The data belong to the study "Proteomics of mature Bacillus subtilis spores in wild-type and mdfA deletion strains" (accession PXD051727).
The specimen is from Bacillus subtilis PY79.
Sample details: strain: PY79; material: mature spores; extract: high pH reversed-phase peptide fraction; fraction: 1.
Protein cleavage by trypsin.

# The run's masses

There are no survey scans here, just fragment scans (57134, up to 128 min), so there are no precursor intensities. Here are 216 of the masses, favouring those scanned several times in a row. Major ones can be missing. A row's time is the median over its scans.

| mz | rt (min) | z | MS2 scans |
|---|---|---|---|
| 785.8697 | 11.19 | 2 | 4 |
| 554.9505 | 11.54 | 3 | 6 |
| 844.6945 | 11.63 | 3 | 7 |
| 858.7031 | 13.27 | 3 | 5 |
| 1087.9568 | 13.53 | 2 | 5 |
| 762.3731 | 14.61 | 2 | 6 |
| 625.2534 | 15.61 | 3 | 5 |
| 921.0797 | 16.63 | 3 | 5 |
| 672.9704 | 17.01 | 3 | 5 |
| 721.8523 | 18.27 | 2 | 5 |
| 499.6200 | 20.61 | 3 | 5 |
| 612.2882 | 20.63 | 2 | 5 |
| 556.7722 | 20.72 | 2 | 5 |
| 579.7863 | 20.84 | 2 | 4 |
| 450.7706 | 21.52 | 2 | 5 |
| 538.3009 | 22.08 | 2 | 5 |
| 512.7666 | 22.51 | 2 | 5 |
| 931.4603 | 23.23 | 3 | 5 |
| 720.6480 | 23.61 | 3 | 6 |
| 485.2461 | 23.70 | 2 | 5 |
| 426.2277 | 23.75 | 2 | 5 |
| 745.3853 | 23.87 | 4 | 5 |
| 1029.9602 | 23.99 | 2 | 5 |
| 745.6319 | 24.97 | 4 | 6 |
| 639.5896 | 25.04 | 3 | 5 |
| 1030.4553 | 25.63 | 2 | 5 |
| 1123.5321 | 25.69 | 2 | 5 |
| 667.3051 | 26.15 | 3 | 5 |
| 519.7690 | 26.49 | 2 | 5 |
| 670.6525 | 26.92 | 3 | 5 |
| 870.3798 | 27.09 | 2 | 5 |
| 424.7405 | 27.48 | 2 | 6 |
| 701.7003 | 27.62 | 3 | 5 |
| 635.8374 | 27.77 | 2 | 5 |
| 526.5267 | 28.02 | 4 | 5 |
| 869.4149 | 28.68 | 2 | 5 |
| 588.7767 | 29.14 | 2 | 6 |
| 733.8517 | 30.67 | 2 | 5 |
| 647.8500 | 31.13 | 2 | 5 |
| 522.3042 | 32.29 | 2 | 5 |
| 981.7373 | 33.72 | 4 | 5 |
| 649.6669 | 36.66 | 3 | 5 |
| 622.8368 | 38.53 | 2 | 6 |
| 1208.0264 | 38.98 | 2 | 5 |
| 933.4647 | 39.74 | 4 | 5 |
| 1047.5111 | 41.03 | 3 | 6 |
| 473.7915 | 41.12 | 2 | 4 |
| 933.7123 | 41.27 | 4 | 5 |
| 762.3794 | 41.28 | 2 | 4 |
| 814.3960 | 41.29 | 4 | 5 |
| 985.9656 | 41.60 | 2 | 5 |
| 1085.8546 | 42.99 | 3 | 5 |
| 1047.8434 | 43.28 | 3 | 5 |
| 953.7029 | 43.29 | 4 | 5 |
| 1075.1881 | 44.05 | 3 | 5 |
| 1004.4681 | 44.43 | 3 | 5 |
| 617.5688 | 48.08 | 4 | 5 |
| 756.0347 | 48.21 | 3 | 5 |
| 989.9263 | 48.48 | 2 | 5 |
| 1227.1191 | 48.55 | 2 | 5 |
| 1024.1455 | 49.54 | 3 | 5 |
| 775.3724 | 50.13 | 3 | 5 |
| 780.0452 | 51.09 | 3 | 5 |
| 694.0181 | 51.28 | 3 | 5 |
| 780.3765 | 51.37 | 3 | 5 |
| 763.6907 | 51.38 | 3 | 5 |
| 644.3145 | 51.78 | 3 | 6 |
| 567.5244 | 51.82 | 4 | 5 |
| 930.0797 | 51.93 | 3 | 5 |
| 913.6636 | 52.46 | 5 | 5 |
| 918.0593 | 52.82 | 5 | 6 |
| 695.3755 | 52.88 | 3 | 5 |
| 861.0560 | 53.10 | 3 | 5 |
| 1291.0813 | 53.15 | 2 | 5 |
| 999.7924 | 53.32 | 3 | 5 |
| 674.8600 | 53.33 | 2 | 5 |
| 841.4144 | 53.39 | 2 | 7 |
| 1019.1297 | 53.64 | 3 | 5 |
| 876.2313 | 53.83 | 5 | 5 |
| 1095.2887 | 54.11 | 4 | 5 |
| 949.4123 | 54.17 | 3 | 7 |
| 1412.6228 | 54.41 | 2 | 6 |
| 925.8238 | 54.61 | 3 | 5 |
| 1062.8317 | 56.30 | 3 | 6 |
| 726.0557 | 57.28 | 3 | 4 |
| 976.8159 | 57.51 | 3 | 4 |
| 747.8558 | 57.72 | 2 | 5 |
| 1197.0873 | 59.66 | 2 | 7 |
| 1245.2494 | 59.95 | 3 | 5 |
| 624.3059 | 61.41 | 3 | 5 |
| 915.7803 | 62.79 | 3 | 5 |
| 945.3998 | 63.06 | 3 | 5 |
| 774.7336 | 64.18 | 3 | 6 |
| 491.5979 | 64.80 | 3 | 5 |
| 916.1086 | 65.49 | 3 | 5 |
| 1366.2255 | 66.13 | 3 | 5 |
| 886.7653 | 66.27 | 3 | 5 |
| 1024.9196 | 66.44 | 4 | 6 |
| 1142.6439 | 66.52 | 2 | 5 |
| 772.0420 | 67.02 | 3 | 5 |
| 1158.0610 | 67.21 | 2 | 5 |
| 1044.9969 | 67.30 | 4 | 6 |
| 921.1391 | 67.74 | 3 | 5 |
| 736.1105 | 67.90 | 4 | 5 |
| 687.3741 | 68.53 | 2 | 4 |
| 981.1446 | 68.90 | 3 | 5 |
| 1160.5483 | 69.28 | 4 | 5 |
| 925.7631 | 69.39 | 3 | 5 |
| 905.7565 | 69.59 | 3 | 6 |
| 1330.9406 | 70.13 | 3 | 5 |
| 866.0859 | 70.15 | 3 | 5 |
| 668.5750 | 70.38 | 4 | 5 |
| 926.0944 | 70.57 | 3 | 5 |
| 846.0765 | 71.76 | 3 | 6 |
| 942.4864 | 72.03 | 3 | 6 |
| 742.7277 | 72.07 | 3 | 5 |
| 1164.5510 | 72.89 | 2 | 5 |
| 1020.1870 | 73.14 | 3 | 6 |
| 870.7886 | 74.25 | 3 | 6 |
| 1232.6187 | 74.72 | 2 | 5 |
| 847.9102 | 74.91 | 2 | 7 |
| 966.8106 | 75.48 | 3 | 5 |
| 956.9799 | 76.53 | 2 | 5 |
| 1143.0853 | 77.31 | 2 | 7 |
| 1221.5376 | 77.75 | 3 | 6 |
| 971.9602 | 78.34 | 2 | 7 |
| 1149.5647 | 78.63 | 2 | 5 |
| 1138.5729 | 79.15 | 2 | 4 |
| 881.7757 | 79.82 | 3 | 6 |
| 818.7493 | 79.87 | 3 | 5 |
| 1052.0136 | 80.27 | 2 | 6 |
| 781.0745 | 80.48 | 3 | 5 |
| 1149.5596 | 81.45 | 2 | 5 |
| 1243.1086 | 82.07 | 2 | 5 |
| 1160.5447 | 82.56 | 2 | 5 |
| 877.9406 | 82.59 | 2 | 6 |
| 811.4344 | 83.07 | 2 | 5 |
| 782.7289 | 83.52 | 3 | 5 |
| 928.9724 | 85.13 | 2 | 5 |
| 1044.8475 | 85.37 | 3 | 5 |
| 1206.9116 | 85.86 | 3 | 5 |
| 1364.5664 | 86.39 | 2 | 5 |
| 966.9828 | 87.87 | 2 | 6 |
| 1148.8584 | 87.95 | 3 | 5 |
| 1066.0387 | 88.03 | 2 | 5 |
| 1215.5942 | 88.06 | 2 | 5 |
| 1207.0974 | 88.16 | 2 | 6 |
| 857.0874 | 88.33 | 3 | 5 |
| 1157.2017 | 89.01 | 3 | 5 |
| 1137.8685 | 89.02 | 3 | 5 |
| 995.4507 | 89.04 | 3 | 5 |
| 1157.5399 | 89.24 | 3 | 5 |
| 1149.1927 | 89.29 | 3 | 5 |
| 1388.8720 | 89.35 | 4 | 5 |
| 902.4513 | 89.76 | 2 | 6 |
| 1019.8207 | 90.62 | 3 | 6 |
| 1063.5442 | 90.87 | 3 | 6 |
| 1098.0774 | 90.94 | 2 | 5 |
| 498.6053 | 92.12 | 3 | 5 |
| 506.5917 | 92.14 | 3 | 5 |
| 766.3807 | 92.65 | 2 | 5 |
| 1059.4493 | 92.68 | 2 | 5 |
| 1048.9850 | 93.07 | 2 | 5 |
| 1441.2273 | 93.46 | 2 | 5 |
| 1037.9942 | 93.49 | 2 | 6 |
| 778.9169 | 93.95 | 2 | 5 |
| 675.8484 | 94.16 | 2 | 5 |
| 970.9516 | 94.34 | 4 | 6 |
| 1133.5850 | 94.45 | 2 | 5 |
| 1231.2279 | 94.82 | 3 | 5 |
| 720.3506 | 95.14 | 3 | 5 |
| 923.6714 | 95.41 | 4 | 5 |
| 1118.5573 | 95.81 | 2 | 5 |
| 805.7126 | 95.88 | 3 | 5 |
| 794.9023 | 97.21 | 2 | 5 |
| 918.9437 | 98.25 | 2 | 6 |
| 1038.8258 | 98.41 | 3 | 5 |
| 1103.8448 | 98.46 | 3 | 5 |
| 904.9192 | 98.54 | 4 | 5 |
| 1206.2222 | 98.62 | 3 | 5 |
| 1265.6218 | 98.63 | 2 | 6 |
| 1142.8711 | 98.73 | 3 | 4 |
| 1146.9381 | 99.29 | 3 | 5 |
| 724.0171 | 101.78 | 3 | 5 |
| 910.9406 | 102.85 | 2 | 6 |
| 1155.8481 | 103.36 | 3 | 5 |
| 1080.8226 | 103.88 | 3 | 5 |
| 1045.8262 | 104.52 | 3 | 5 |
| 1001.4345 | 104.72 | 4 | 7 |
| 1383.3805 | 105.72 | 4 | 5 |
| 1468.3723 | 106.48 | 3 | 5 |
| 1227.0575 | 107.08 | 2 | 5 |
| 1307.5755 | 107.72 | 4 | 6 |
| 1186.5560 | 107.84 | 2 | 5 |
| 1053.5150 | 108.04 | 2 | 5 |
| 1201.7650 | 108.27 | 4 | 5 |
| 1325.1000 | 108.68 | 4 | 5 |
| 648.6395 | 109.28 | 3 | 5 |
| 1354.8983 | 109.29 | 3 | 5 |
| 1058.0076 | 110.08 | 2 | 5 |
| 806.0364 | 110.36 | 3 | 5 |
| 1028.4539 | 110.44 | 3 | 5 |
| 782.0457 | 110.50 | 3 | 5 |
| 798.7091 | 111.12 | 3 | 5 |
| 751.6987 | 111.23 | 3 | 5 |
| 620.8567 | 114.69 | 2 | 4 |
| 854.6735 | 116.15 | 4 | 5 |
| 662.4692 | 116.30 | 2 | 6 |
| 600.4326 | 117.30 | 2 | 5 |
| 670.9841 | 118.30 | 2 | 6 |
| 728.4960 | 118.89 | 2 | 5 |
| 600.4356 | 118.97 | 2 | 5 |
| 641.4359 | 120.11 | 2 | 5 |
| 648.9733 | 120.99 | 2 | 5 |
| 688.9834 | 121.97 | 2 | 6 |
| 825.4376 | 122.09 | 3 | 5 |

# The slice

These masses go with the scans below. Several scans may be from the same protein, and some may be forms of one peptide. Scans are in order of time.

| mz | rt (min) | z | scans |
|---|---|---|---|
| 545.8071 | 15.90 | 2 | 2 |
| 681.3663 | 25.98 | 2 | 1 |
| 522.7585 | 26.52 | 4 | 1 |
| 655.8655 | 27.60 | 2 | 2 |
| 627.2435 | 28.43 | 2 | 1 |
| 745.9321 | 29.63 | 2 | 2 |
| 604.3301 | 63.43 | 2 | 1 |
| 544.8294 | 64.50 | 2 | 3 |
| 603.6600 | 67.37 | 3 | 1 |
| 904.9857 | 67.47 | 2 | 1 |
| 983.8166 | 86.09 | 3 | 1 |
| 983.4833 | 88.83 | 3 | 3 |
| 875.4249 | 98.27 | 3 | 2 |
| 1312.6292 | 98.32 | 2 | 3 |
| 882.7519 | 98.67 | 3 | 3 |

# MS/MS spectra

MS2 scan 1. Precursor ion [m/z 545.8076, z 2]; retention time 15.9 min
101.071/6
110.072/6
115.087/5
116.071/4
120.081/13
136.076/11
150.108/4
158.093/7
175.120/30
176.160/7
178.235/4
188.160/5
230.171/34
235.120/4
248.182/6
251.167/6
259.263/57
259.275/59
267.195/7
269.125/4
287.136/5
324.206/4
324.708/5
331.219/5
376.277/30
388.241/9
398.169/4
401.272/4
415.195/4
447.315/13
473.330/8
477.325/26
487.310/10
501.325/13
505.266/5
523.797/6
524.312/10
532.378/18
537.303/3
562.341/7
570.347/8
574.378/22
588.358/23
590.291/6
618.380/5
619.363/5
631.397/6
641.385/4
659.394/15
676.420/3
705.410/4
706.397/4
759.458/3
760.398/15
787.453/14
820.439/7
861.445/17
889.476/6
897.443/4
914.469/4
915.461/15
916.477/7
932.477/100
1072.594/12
Peak labels: y1 +R (175.120), y5 (590.291), y7 +GI (760.398), b1 +(+229.16)-T (331.219), b2 +G (388.241), b3 +I (501.325), b4 +S (588.358), b5 +A (659.394), b6 +Q (787.453), y1-NH3 (158.093), y2-NH3 (287.136), y3-NH3 (415.195), b4-H2O (570.347), b5-H2O (641.385), a3 (473.330), a5 (631.397), a6 (759.458), imm Q (101.071), tag ion (230.171)
Ranking:
1. (+229.16)-TGISAQER | firm
Source protein: Riboflavin biosynthesis protein RibBA (ribBA, P17620)

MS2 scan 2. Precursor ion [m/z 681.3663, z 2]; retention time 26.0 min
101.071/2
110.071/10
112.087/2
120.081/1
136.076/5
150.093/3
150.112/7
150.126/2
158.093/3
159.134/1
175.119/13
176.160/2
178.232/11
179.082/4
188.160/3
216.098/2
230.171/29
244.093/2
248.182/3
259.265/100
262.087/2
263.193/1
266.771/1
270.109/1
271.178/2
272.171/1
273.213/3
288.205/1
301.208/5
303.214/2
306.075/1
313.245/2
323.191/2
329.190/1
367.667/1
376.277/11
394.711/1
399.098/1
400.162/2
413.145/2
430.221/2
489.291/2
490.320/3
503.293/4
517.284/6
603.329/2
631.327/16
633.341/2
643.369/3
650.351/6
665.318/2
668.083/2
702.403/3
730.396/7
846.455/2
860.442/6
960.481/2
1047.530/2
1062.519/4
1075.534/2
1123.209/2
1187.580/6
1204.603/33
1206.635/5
Peak labels: y1 +R (175.119), y2 +I (288.205), y4 +TN (503.293), b1 +(+229.16)-A (301.208), b3 +SE (517.284), b4 +N (631.327), b5 +V (730.396), b7 +ET (960.481), y1-NH3 (158.093), y2-NH3 (271.178), a1 (273.213), a3 (489.291), a4 (603.329), a5 (702.403), imm R-NH3 (112.087), tag ion (230.171)
Ranking:
1. (+229.16)-ASENVETNIR | firm
Source protein: Polyisoprenyl-teichoic acid--peptidoglycan teichoic acid transferase TagV (tagV, P96499)

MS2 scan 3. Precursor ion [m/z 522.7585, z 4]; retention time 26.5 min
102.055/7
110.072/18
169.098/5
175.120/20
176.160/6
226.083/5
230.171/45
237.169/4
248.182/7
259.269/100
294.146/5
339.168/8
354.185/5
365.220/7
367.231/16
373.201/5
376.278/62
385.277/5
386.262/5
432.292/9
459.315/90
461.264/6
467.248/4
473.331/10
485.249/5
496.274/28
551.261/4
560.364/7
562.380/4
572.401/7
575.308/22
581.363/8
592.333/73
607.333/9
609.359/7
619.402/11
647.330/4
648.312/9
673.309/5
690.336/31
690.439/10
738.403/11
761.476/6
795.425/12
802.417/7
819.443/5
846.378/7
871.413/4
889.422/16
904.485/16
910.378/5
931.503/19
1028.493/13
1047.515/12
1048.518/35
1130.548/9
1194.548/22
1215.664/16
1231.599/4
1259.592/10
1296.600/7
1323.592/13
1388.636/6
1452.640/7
Peak labels: y1 +K(+229.16) (376.278), b1 +(+229.16)-H (367.231), b2 +E (496.274), b3 +I (609.359), b4 +E (738.403), b5 +G (795.425), b7 +HD (1047.515), b8 +M(+15.99) (1194.548), b9 +E (1323.592), b10 +E (1452.640), y2-CH4SO (459.315), y3-CH4SO (572.401), b8-CH4SO (1130.548), b9-CH4SO (1259.592), b10-CH4SO (1388.636), a3 (581.363), imm E (102.055), imm H (110.072), tag ion (230.171)
Ranking:
1. (+229.16)-HEIEGHDM(+15.99)EEIM(+15.99)K(+229.16) | firm
Source protein: Bacilliredoxin BrxA (brxA, P54170)

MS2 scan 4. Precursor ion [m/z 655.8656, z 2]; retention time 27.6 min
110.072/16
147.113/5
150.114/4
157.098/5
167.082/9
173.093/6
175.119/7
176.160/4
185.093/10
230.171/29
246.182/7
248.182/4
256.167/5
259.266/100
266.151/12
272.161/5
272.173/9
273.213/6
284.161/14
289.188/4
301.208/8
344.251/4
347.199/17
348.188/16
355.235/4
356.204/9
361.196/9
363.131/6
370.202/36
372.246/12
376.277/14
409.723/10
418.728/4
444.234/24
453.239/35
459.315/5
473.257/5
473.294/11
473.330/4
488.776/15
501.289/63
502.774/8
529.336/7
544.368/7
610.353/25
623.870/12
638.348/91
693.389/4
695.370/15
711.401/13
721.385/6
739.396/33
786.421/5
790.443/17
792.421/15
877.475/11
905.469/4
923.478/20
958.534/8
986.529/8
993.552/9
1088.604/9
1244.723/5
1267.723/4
Peak labels: none made
Ranking: unknown

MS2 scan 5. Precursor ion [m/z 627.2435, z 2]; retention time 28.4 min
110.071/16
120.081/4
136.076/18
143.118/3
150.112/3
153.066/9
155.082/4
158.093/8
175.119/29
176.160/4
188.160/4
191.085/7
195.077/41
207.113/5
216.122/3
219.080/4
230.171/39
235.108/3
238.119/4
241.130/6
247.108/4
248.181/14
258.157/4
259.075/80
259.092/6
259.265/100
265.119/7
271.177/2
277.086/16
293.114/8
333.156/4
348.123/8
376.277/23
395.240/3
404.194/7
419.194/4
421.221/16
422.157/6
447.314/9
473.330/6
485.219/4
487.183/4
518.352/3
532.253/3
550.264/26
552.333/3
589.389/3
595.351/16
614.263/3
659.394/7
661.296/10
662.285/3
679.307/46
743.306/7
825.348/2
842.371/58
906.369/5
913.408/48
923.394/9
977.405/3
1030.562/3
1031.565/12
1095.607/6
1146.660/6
Peak labels: y1 +R (175.119), y3 +YM(+15.99) (485.219), y4 +E (614.263), y5 +E (743.306), y6 +Y (906.369), y7 +A (977.405), b2 +(+42.01)-SM(+15.99) (277.086), b3 +A (348.123), y1-NH3 (158.093), y2-CH4SO (258.157), y3-CH4SO (421.221), y4-CH4SO (550.264), y5-CH4SO (679.307), y6-CH4SO (842.371), y7-CH4SO (913.408), b2-H2O (259.075), int YEE (422.157), imm Y (136.076)
Ranking:
1. (+42.01)-SM(+15.99)AYEEYM(+15.99)R | firm
Source protein: Bacilliredoxin BrxA (brxA, P54170)

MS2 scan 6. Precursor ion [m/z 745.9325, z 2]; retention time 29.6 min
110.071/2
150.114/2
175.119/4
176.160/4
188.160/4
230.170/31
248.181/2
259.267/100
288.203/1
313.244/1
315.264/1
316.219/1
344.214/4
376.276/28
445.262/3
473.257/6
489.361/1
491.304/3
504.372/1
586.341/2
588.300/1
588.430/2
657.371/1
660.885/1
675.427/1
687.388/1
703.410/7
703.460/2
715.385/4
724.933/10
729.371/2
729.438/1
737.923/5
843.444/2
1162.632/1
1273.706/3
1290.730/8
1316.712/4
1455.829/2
Peak labels: none made
Ranking: unknown

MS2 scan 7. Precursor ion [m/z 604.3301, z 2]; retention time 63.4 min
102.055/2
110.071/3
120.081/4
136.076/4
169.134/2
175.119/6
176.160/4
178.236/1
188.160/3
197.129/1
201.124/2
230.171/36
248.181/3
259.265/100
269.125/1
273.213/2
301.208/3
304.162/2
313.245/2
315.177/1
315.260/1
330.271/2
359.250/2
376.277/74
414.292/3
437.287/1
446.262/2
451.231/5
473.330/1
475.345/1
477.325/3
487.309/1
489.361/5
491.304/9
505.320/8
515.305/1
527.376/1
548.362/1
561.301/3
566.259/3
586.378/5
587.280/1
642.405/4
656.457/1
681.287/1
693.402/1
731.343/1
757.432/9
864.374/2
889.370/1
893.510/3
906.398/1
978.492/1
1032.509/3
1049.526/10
Peak labels: y1 +R (175.119), y2 +E (304.162), y3 +F (451.231), y4 +D (566.259), y5 +D (681.287), b1 +(+229.16)-A (301.208), b2 +L (414.292), b3 +L (527.376), b4 +D (642.405), b5 +D (757.432), a1 (273.213), imm E (102.055), imm F (120.081), tag ion (230.171)
Ranking:
1. (+229.16)-ALLDDFER | good
Source protein: Probable tRNA-dihydrouridine synthase 2 (dus2, O31546)

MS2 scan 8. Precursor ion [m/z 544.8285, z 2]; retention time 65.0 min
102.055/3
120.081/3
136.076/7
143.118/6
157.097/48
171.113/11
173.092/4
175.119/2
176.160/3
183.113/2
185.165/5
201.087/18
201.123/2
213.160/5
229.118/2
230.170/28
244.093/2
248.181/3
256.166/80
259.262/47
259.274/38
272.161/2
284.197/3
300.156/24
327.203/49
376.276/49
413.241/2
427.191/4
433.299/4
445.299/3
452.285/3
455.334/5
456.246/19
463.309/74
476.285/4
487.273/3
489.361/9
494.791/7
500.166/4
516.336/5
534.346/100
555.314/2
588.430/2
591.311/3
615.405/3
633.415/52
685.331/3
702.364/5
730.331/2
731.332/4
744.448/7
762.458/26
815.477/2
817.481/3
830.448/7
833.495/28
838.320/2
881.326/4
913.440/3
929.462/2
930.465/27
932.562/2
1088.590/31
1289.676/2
Peak labels: none made
Ranking: unknown

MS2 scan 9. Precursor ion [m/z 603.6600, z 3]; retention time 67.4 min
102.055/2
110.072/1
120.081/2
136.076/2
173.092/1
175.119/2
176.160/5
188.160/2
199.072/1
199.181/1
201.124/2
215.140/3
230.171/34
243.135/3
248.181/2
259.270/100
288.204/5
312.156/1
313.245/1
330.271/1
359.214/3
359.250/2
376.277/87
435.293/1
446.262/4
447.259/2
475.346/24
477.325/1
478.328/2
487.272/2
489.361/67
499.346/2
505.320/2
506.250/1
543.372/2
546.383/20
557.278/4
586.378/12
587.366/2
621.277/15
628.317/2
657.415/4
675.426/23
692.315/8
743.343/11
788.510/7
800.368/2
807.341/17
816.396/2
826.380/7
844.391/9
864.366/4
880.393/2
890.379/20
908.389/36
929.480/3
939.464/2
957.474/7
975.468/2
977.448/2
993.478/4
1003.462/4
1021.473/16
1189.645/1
Peak labels: y1 +K(+229.16) (376.277), y2 +V (475.346), y3 +A (546.383), y4 +E (675.426), y5 +I (788.510), b1 +(+229.16)-E (359.214), b2 +M(+15.99) (506.250), b3 +D (621.277), b4 +A (692.315), b5 +D (807.341), b6 +T (908.389), b7 +L (1021.473), y1-NH3 (359.250), y4-H2O (657.415), b3-CH4SO (557.278), b4-CH4SO (628.317), b5-CH4SO (743.343), b6-CH4SO (844.391), b6-H2O (890.379), b7-CH4SO (957.474), b7-H2O (1003.462), a6 (880.393), a7 (993.478), int TL (215.140), int IE (243.135), imm E (102.055), tag ion (230.171)
Ranking:
1. (+229.16)-EM(+15.99)DADTLIEAVK(+229.16) | firm
Source protein: Transcriptional regulatory protein DegU (degU, P13800)

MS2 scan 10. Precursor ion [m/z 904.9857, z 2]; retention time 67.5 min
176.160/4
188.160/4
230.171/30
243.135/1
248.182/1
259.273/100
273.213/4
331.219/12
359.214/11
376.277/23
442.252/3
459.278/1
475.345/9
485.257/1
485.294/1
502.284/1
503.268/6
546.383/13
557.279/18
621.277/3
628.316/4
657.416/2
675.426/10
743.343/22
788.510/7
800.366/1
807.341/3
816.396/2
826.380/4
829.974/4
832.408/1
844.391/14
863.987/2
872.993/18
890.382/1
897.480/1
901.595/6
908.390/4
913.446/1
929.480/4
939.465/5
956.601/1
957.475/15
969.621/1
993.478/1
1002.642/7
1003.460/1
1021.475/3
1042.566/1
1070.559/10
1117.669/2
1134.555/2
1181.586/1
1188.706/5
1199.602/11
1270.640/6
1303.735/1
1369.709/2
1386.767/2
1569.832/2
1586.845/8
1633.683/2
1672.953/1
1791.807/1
Same neutral mass as scan 9, in a different charge state and at about the same time. The peaks in common include that scan's b5, b6, b7, y1, y2, y3, y4 and y5.
Peak labels: y1 +K(+229.16) (376.277), y2 +V (475.345), y3 +A (546.383), y4 +E (675.426), y5 +I (788.510), y6 +L (901.595), y7 +T (1002.642), y8 +D (1117.669), y9 +A (1188.706), y10 +D (1303.735), b1 +(+229.16)-E (359.214), b3 +M(+15.99)D (621.277), b5 +AD (807.341), b6 +T (908.390), b7 +L (1021.475), b8 +I (1134.555), y4-H2O (657.416), y11-CH4SO (1386.767), b2-CH4SO (442.252), b3-CH4SO (557.279), b4-CH4SO (628.316), b5-CH4SO (743.343), b6-CH4SO (844.391), b6-H2O (890.382), b7-CH4SO (957.475), b7-H2O (1003.460), b8-CH4SO (1070.559), b9-CH4SO (1199.602), b10-CH4SO (1270.640), b11-CH4SO (1369.709), a1 (331.219), a7 (993.478), p-CH4SO^2 (872.993), tag ion (230.171)
Ranking:
1. (+229.16)-EM(+15.99)DADTLIEAVK(+229.16) | firm
Source protein: Transcriptional regulatory protein DegU (degU, P13800)

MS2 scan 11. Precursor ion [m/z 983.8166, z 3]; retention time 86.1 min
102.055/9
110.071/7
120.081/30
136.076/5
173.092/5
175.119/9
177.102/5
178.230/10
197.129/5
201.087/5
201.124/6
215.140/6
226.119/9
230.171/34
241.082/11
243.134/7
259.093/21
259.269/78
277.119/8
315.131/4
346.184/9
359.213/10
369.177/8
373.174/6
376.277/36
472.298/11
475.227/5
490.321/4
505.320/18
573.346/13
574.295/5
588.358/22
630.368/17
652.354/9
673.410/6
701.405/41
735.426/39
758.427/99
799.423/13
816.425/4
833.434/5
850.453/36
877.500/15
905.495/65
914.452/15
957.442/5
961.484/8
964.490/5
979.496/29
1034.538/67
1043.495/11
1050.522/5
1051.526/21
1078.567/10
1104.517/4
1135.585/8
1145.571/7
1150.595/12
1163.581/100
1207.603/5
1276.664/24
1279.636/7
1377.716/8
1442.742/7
Peak labels: y1 +K(+229.16) (376.277), y2 +E (505.320), y3 +M(+15.99) (652.354), y4 +F (799.423), y5 +N(+0.98) (914.452), y6 +E (1043.495), b1 +(+229.16)-E (359.213), b2 +L (472.298), b3 +T (573.346), b4 +G (630.368), b5 +A (701.405), b6 +G (758.427), b7 +F (905.495), b8 +E (1034.538), b9 +E (1163.581), b10 +L (1276.664), b11 +T (1377.716), y3-CH4SO (588.358), y4-CH4SO (735.426), y5-CH4SO (850.453), y6-CH4SO (979.496), y7-CH4SO (1078.567), y8-CH4SO (1207.603), b9-H2O (1145.571), a5 (673.410), a7 (877.500), a9 (1135.585), int TA (173.092), int LT-H2O (197.129), int AE (201.087), int LT (215.140), int EE-H2O (241.082), int EL (243.134), int EE (259.093), int FE (277.119), imm E (102.055), imm F (120.081), tag ion (230.171)
Ranking:
1. (+229.16)-ELTGAGFEELTTAEEVEN(+0.98)FM(+15.99)EK(+229.16) | firm
Source protein: Bacilliredoxin BrxA (brxA, P54170)

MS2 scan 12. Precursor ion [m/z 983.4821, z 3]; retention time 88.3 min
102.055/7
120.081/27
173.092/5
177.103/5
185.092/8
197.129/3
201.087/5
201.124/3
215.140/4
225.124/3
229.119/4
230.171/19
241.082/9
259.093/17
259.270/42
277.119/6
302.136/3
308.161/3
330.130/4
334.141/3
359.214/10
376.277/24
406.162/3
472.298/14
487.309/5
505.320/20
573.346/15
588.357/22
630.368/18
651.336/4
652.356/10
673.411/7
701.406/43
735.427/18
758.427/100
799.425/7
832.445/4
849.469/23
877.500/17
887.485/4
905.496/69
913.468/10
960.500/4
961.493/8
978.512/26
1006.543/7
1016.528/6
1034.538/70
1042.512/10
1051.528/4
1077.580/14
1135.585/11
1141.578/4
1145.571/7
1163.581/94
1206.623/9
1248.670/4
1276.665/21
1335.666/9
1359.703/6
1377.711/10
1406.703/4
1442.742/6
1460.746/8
Compared with scan 11, the neutral mass is about 1.00 Da lighter. Recurring here: scan 11's b8, b9, b10, b11, y1, y2, y3 and y4. Shifted by that mass: scan 11's y5 to 913.468, y6 to 1042.512.
Peak labels: y1 +K(+229.16) (376.277), y2 +E (505.320), y3 +M(+15.99) (652.356), y4 +F (799.425), y5 +N (913.468), y6 +E (1042.512), y7 +V (1141.578), b1 +(+229.16)-E (359.214), b2 +L (472.298), b3 +T (573.346), b4 +G (630.368), b5 +A (701.406), b6 +G (758.427), b7 +F (905.496), b8 +E (1034.538), b9 +E (1163.581), b10 +L (1276.665), b11 +T (1377.711), y2-H2O (487.309), y3-CH4SO (588.357), y4-CH4SO (735.427), y5-CH4SO (849.469), y6-CH4SO (978.512), y7-CH4SO (1077.580), y8-CH4SO (1206.623), y9-CH4SO (1335.666), y10-CH4SO (1406.703), b7-H2O (887.485), b8-H2O (1016.528), b9-H2O (1145.571), b11-H2O (1359.703), b12-H2O (1460.746), a5 (673.411), a7 (877.500), a8 (1006.543), a9 (1135.585), a10 (1248.670), int TA (173.092), int LT-H2O (197.129), int AE (201.087), int EV-CO (201.124), int LT (215.140), int EV (229.119), int EE-H2O (241.082), int EE (259.093), int FE (277.119), int TAE (302.136), int AEE (330.130), int GFE (334.141), int FEE (406.162), imm E (102.055), imm F (120.081), tag ion (230.171)
Ranking:
1. (+229.16)-ELTGAGFEELTTAEEVENFM(+15.99)EK(+229.16) | firm
Source protein: Bacilliredoxin BrxA (brxA, P54170)

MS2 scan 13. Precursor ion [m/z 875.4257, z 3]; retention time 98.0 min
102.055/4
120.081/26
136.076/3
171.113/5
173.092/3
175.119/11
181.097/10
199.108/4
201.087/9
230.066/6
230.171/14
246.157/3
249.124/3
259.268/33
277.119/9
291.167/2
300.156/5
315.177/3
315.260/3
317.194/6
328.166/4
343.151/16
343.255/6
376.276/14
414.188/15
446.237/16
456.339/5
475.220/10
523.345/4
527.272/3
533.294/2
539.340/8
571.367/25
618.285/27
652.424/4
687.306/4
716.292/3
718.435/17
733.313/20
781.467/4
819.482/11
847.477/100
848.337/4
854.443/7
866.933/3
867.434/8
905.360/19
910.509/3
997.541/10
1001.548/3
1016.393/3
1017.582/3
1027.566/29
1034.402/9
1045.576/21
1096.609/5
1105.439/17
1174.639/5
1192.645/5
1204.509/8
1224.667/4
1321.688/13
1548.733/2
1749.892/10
Peak labels: y1 +R (175.119), y2 +A (246.157), y3 +A (317.194), y4 +E (446.237), y6 +GD (618.285), y7 +D (733.313), y8 +D (848.337), y9 +G (905.360), y10 +E (1034.402), y11 +A (1105.439), y12 +V (1204.509), b1 +(+229.16)-I (343.255), b2 +L (456.339), b3 +D (571.367), b4 +F (718.435), b5 +E (847.477), b7 +PT (1045.576), b8 +F (1192.645), b9 +E (1321.688), y7-NH3 (716.292), y10-H2O (1016.393), b7-H2O (1027.566), b8-H2O (1174.639), a1 (315.260), a5 (819.482), a7 (1017.582), int VA (171.113), int AE-CO (173.092), int PT-H2O (181.097), int PT (199.108), int AE (201.087), int TF (249.124), int FE (277.119), int VAE (300.156), int FEPT (475.220), imm E (102.055), imm F (120.081), tag ion (230.171)
Ranking:
1. (+229.16)-ILDFEPTFEVVAEGDDGDEAAR | firm
Source protein: Transcriptional regulatory protein DegU (degU, P13800)

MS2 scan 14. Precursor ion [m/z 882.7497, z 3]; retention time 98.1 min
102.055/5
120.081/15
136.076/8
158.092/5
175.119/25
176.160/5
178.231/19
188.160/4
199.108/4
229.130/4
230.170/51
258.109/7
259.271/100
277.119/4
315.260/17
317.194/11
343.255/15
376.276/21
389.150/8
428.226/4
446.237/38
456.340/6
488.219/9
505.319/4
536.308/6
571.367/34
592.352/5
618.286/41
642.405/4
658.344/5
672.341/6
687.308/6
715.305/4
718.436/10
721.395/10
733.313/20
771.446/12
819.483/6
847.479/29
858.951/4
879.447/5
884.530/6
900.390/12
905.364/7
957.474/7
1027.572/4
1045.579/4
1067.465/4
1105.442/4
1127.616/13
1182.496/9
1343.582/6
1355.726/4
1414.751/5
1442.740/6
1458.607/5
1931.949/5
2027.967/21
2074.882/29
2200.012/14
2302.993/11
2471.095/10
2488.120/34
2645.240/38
Compared with scan 13, this peptide measures about 21.97 Da heavier. The peaks in common include that scan's b7, y1, y3, y4, y6, y7, y9 and y11.
Peak labels: y1 +R (175.119), y3 +AA (317.194), y4 +E (446.237), y6 +GD (618.286), y7 +D (733.313), y9 +GD (905.364), y11 +AE (1105.442), y17^2 (900.390), b1 +(+229.16)-I (343.255), b2 +L (456.340), b3 +D (571.367), b4 +F (718.436), b5 +E (847.479), b7 +PT (1045.579), b10 +FE(+21.98)V (1442.740), y1-NH3 (158.092), y2-NH3 (229.130), y4-H2O (428.226), y7-H2O (715.305), b7-H2O (1027.572), a1 (315.260), a5 (819.483), a10 (1414.751), int AEG (258.109), imm E (102.055), imm F (120.081), tag ion (230.170)
Ranking:
1. (+229.16)-ILDFEPTFEVVAEGDDGDEAAR with a sodium ion in place of a proton (+21.982 Da); the site is not settled | good
Source protein: Transcriptional regulatory protein DegU (degU, P13800)

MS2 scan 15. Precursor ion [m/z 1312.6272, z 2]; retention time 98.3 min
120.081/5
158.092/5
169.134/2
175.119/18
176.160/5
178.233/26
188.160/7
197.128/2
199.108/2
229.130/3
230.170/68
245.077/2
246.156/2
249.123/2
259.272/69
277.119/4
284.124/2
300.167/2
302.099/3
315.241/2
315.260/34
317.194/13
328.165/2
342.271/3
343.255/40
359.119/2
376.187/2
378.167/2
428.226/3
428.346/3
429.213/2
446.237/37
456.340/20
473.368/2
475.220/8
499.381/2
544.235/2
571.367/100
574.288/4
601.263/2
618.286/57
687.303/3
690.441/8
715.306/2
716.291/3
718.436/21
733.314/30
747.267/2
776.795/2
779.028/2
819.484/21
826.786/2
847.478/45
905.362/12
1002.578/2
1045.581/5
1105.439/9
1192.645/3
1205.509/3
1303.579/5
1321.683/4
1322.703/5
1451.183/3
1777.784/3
Same neutral mass as scan 13, in a different charge state and at about the same time. Recurring here: scan 13's y1, y2, y3, y4, y6, y7, y9 and y11.
Peak labels: y1 +R (175.119), y2 +A (246.156), y3 +A (317.194), y4 +E (446.237), y6 +GD (618.286), y7 +D (733.314), y9 +GD (905.362), y11 +AE (1105.439), y13 +VV (1303.579), y17 (1777.784), b1 +(+229.16)-I (343.255), b2 +L (456.340), b3 +D (571.367), b4 +F (718.436), b5 +E (847.478), b7 +PT (1045.581), b8 +F (1192.645), b9 +E (1321.683), y1-NH3 (158.092), y2-NH3 (229.130), y3-NH3 (300.167), y4-H2O (428.226), y4-NH3 (429.213), y5-NH3 (544.235), y6-NH3 (601.263), y7-H2O (715.306), y7-NH3 (716.291), a1 (315.260), a2 (428.346), a4 (690.441), a5 (819.484), int PT (199.108), int DE (245.077), int TF (249.123), int FE (277.119), int EGD (302.099), int LDF (376.187), int TFE (378.167), int FEPT (475.220), int PTFEV (574.288), imm F (120.081), tag ion (230.170)
Ranking:
1. (+229.16)-ILDFEPTFEVVAEGDDGDEAAR | firm
Source protein: Transcriptional regulatory protein DegU (degU, P13800)

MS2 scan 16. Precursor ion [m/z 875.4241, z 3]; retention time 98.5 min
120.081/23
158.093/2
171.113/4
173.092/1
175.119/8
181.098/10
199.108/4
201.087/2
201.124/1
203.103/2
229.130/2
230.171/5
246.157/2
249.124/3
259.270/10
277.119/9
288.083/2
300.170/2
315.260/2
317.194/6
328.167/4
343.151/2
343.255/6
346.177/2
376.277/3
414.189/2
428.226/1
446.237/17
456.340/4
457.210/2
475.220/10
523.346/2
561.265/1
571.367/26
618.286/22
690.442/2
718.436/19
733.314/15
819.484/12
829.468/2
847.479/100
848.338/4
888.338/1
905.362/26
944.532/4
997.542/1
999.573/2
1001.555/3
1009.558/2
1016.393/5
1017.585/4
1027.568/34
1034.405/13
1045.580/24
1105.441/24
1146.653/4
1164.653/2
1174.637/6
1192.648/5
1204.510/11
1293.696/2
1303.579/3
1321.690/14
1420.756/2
The same precursor as scan 13. Shared peaks include scan 13's y4, y6, y7, y8, y9, y10, y11 and y12.
Peak labels: y1 +R (175.119), y2 +A (246.157), y3 +A (317.194), y4 +E (446.237), y5 +D (561.265), y6 +G (618.286), y7 +D (733.314), y8 +D (848.338), y9 +G (905.362), y10 +E (1034.405), y11 +A (1105.441), y12 +V (1204.510), y13 +V (1303.579), b1 +(+229.16)-I (343.255), b2 +L (456.340), b3 +D (571.367), b4 +F (718.436), b5 +E (847.479), b6 +P (944.532), b7 +T (1045.580), b8 +F (1192.648), b9 +E (1321.690), b10 +V (1420.756), y1-NH3 (158.093), y2-NH3 (229.130), y3-NH3 (300.170), y4-H2O (428.226), y9-NH3 (888.338), y10-H2O (1016.393), b5-H2O (829.468), b7-H2O (1027.568), b8-H2O (1174.637), a1 (315.260), a4 (690.442), a5 (819.484), a7 (1017.585), a8 (1164.653), a9 (1293.696), int VA (171.113), int AE-CO (173.092), int PT-H2O (181.098), int PT (199.108), int AE (201.087), int TF (249.124), int FE (277.119), int GDD (288.083), int PTF-H2O (328.167), int PTF (346.177), int FEPT (475.220), imm F (120.081), tag ion (230.171)
Ranking:
1. (+229.16)-ILDFEPTFEVVAEGDDGDEAAR | firm
Source protein: Transcriptional regulatory protein DegU (degU, P13800)

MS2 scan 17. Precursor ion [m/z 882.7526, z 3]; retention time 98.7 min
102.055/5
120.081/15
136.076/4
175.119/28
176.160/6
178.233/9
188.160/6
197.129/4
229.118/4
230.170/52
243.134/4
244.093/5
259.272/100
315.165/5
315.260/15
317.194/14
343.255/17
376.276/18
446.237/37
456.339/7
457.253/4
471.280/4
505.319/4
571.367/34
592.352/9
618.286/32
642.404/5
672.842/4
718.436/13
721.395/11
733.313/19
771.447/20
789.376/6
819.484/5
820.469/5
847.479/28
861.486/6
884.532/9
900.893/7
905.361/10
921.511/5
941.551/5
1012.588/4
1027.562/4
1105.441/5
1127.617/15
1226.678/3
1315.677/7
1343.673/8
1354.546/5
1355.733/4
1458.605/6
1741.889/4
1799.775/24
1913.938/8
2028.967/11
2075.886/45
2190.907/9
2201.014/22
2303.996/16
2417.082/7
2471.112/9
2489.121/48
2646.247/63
Same precursor as scan 14. The peaks in common include scan 14's b5, y1, y3, y4, y6, y7, y9 and y11.
Peak labels: y1 +R (175.119), y3 +AA (317.194), y4 +E (446.237), y6 +GD (618.286), y7 +D (733.313), y9 +GD (905.361), y11 +AE (1105.441), y17 (1799.775), y19 +FE (2075.886), y20 +D (2190.907), y21 +L (2303.996), b1 +(+229.16)-I (343.255), b2 +L (456.339), b3 +D (571.367), b4 +F (718.436), b5 +E (847.479), b9 (1343.673), b13 (1741.889), b15 +GD (1913.938), b16 +D (2028.967), b18 +GD (2201.014), b7-H2O (1027.562), a1 (315.260), a5 (819.484), a9 (1315.677), p (2646.247), int LD (229.118), imm E (102.055), imm F (120.081), tag ion (230.170)
Ranking:
1. (+229.16)-ILDFEPTFEVVAEGDDGDEAAR, carrying a sodium ion in place of a proton (+21.982 Da) at an undetermined site | good
Source protein: Transcriptional regulatory protein DegU (degU, P13800)

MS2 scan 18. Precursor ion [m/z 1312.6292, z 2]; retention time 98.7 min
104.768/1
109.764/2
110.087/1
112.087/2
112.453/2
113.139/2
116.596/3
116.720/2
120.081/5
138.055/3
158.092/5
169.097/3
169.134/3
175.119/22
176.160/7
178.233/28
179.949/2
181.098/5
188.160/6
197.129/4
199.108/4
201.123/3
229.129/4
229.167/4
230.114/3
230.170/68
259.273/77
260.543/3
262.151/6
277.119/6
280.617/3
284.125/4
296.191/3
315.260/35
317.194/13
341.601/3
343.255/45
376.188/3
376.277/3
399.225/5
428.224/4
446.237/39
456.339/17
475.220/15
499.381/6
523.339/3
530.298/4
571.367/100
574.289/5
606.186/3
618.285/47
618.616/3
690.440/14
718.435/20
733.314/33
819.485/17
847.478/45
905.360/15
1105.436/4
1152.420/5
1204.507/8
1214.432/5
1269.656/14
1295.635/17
The same precursor as scan 15 and at about the same time. The peaks in common include that scan's b5, y1, y3, y4, y6, y7, y9 and y11.
Peak labels: y1 +R (175.119), y3 +AA (317.194), y4 +E (446.237), y6 +GD (618.285), y7 +D (733.314), y9 +GD (905.360), y11 +AE (1105.436), y12 +V (1204.507), b1 +(+229.16)-I (343.255), b2 +L (456.339), b3 +D (571.367), b4 +F (718.435), b5 +E (847.478), y1-NH3 (158.092), y2-NH3 (229.129), y4-H2O (428.224), a1 (315.260), a4 (690.440), a5 (819.485), int PT-H2O (181.098), int PT (199.108), int FE (277.119), int LDF (376.188), int EVVA (399.225), int FEPT (475.220), int PTFEV (574.289), imm R-NH3 (112.087), imm F (120.081), tag ion (230.170)
Ranking:
1. (+229.16)-ILDFEPTFEVVAEGDDGDEAAR | firm
Source protein: Transcriptional regulatory protein DegU (degU, P13800)

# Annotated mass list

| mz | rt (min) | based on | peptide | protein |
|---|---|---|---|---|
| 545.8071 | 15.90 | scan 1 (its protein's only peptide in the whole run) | (+229.16)-TGISAQER | ribBA (rests on one peptide) |
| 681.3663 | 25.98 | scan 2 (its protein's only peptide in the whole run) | (+229.16)-ASENVETNIR | tagV (rests on one peptide) |
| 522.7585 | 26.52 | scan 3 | (+229.16)-HEIEGHDM(+15.99)EEIM(+15.99)K(+229.16) | brxA |
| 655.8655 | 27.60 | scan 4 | unlabelled | - |
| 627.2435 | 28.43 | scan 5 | (+42.01)-SM(+15.99)AYEEYM(+15.99)R | brxA |
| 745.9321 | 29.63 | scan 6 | unlabelled | - |
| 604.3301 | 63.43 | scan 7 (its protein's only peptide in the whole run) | (+229.16)-ALLDDFER | dus2 (rests on one peptide) |
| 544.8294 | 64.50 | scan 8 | unlabelled | - |
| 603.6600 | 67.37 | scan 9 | (+229.16)-EM(+15.99)DADTLIEAVK(+229.16) | degU |
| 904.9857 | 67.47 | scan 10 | (+229.16)-EM(+15.99)DADTLIEAVK(+229.16) | degU |
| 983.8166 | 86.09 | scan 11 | (+229.16)-ELTGAGFEELTTAEEVEN(+0.98)FM(+15.99)EK(+229.16) | brxA |
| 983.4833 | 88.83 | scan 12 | (+229.16)-ELTGAGFEELTTAEEVENFM(+15.99)EK(+229.16) | brxA |
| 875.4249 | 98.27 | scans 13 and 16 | (+229.16)-ILDFEPTFEVVAEGDDGDEAAR | degU |
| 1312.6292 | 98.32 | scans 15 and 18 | (+229.16)-ILDFEPTFEVVAEGDDGDEAAR | degU |
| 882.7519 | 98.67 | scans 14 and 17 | (+229.16)-ILDFEPTFEVVAEGDDGDEAAR plus a sodium ion in place of a proton (+21.982 Da), site not determined | degU |

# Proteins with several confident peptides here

- Scans 3, 5, 11 and 12: 3 peptides of Bacilliredoxin BrxA (brxA, P54170). These scans cover residues 2-10, 19-40 and 122-134 of its 144 residues.
- Scans 9, 10, 13, 14, 15, 16, 17 and 18: 2 peptides of Transcriptional regulatory protein DegU (degU, P13800). These scans cover residues 22-43 and 107-118 of its 229 residues.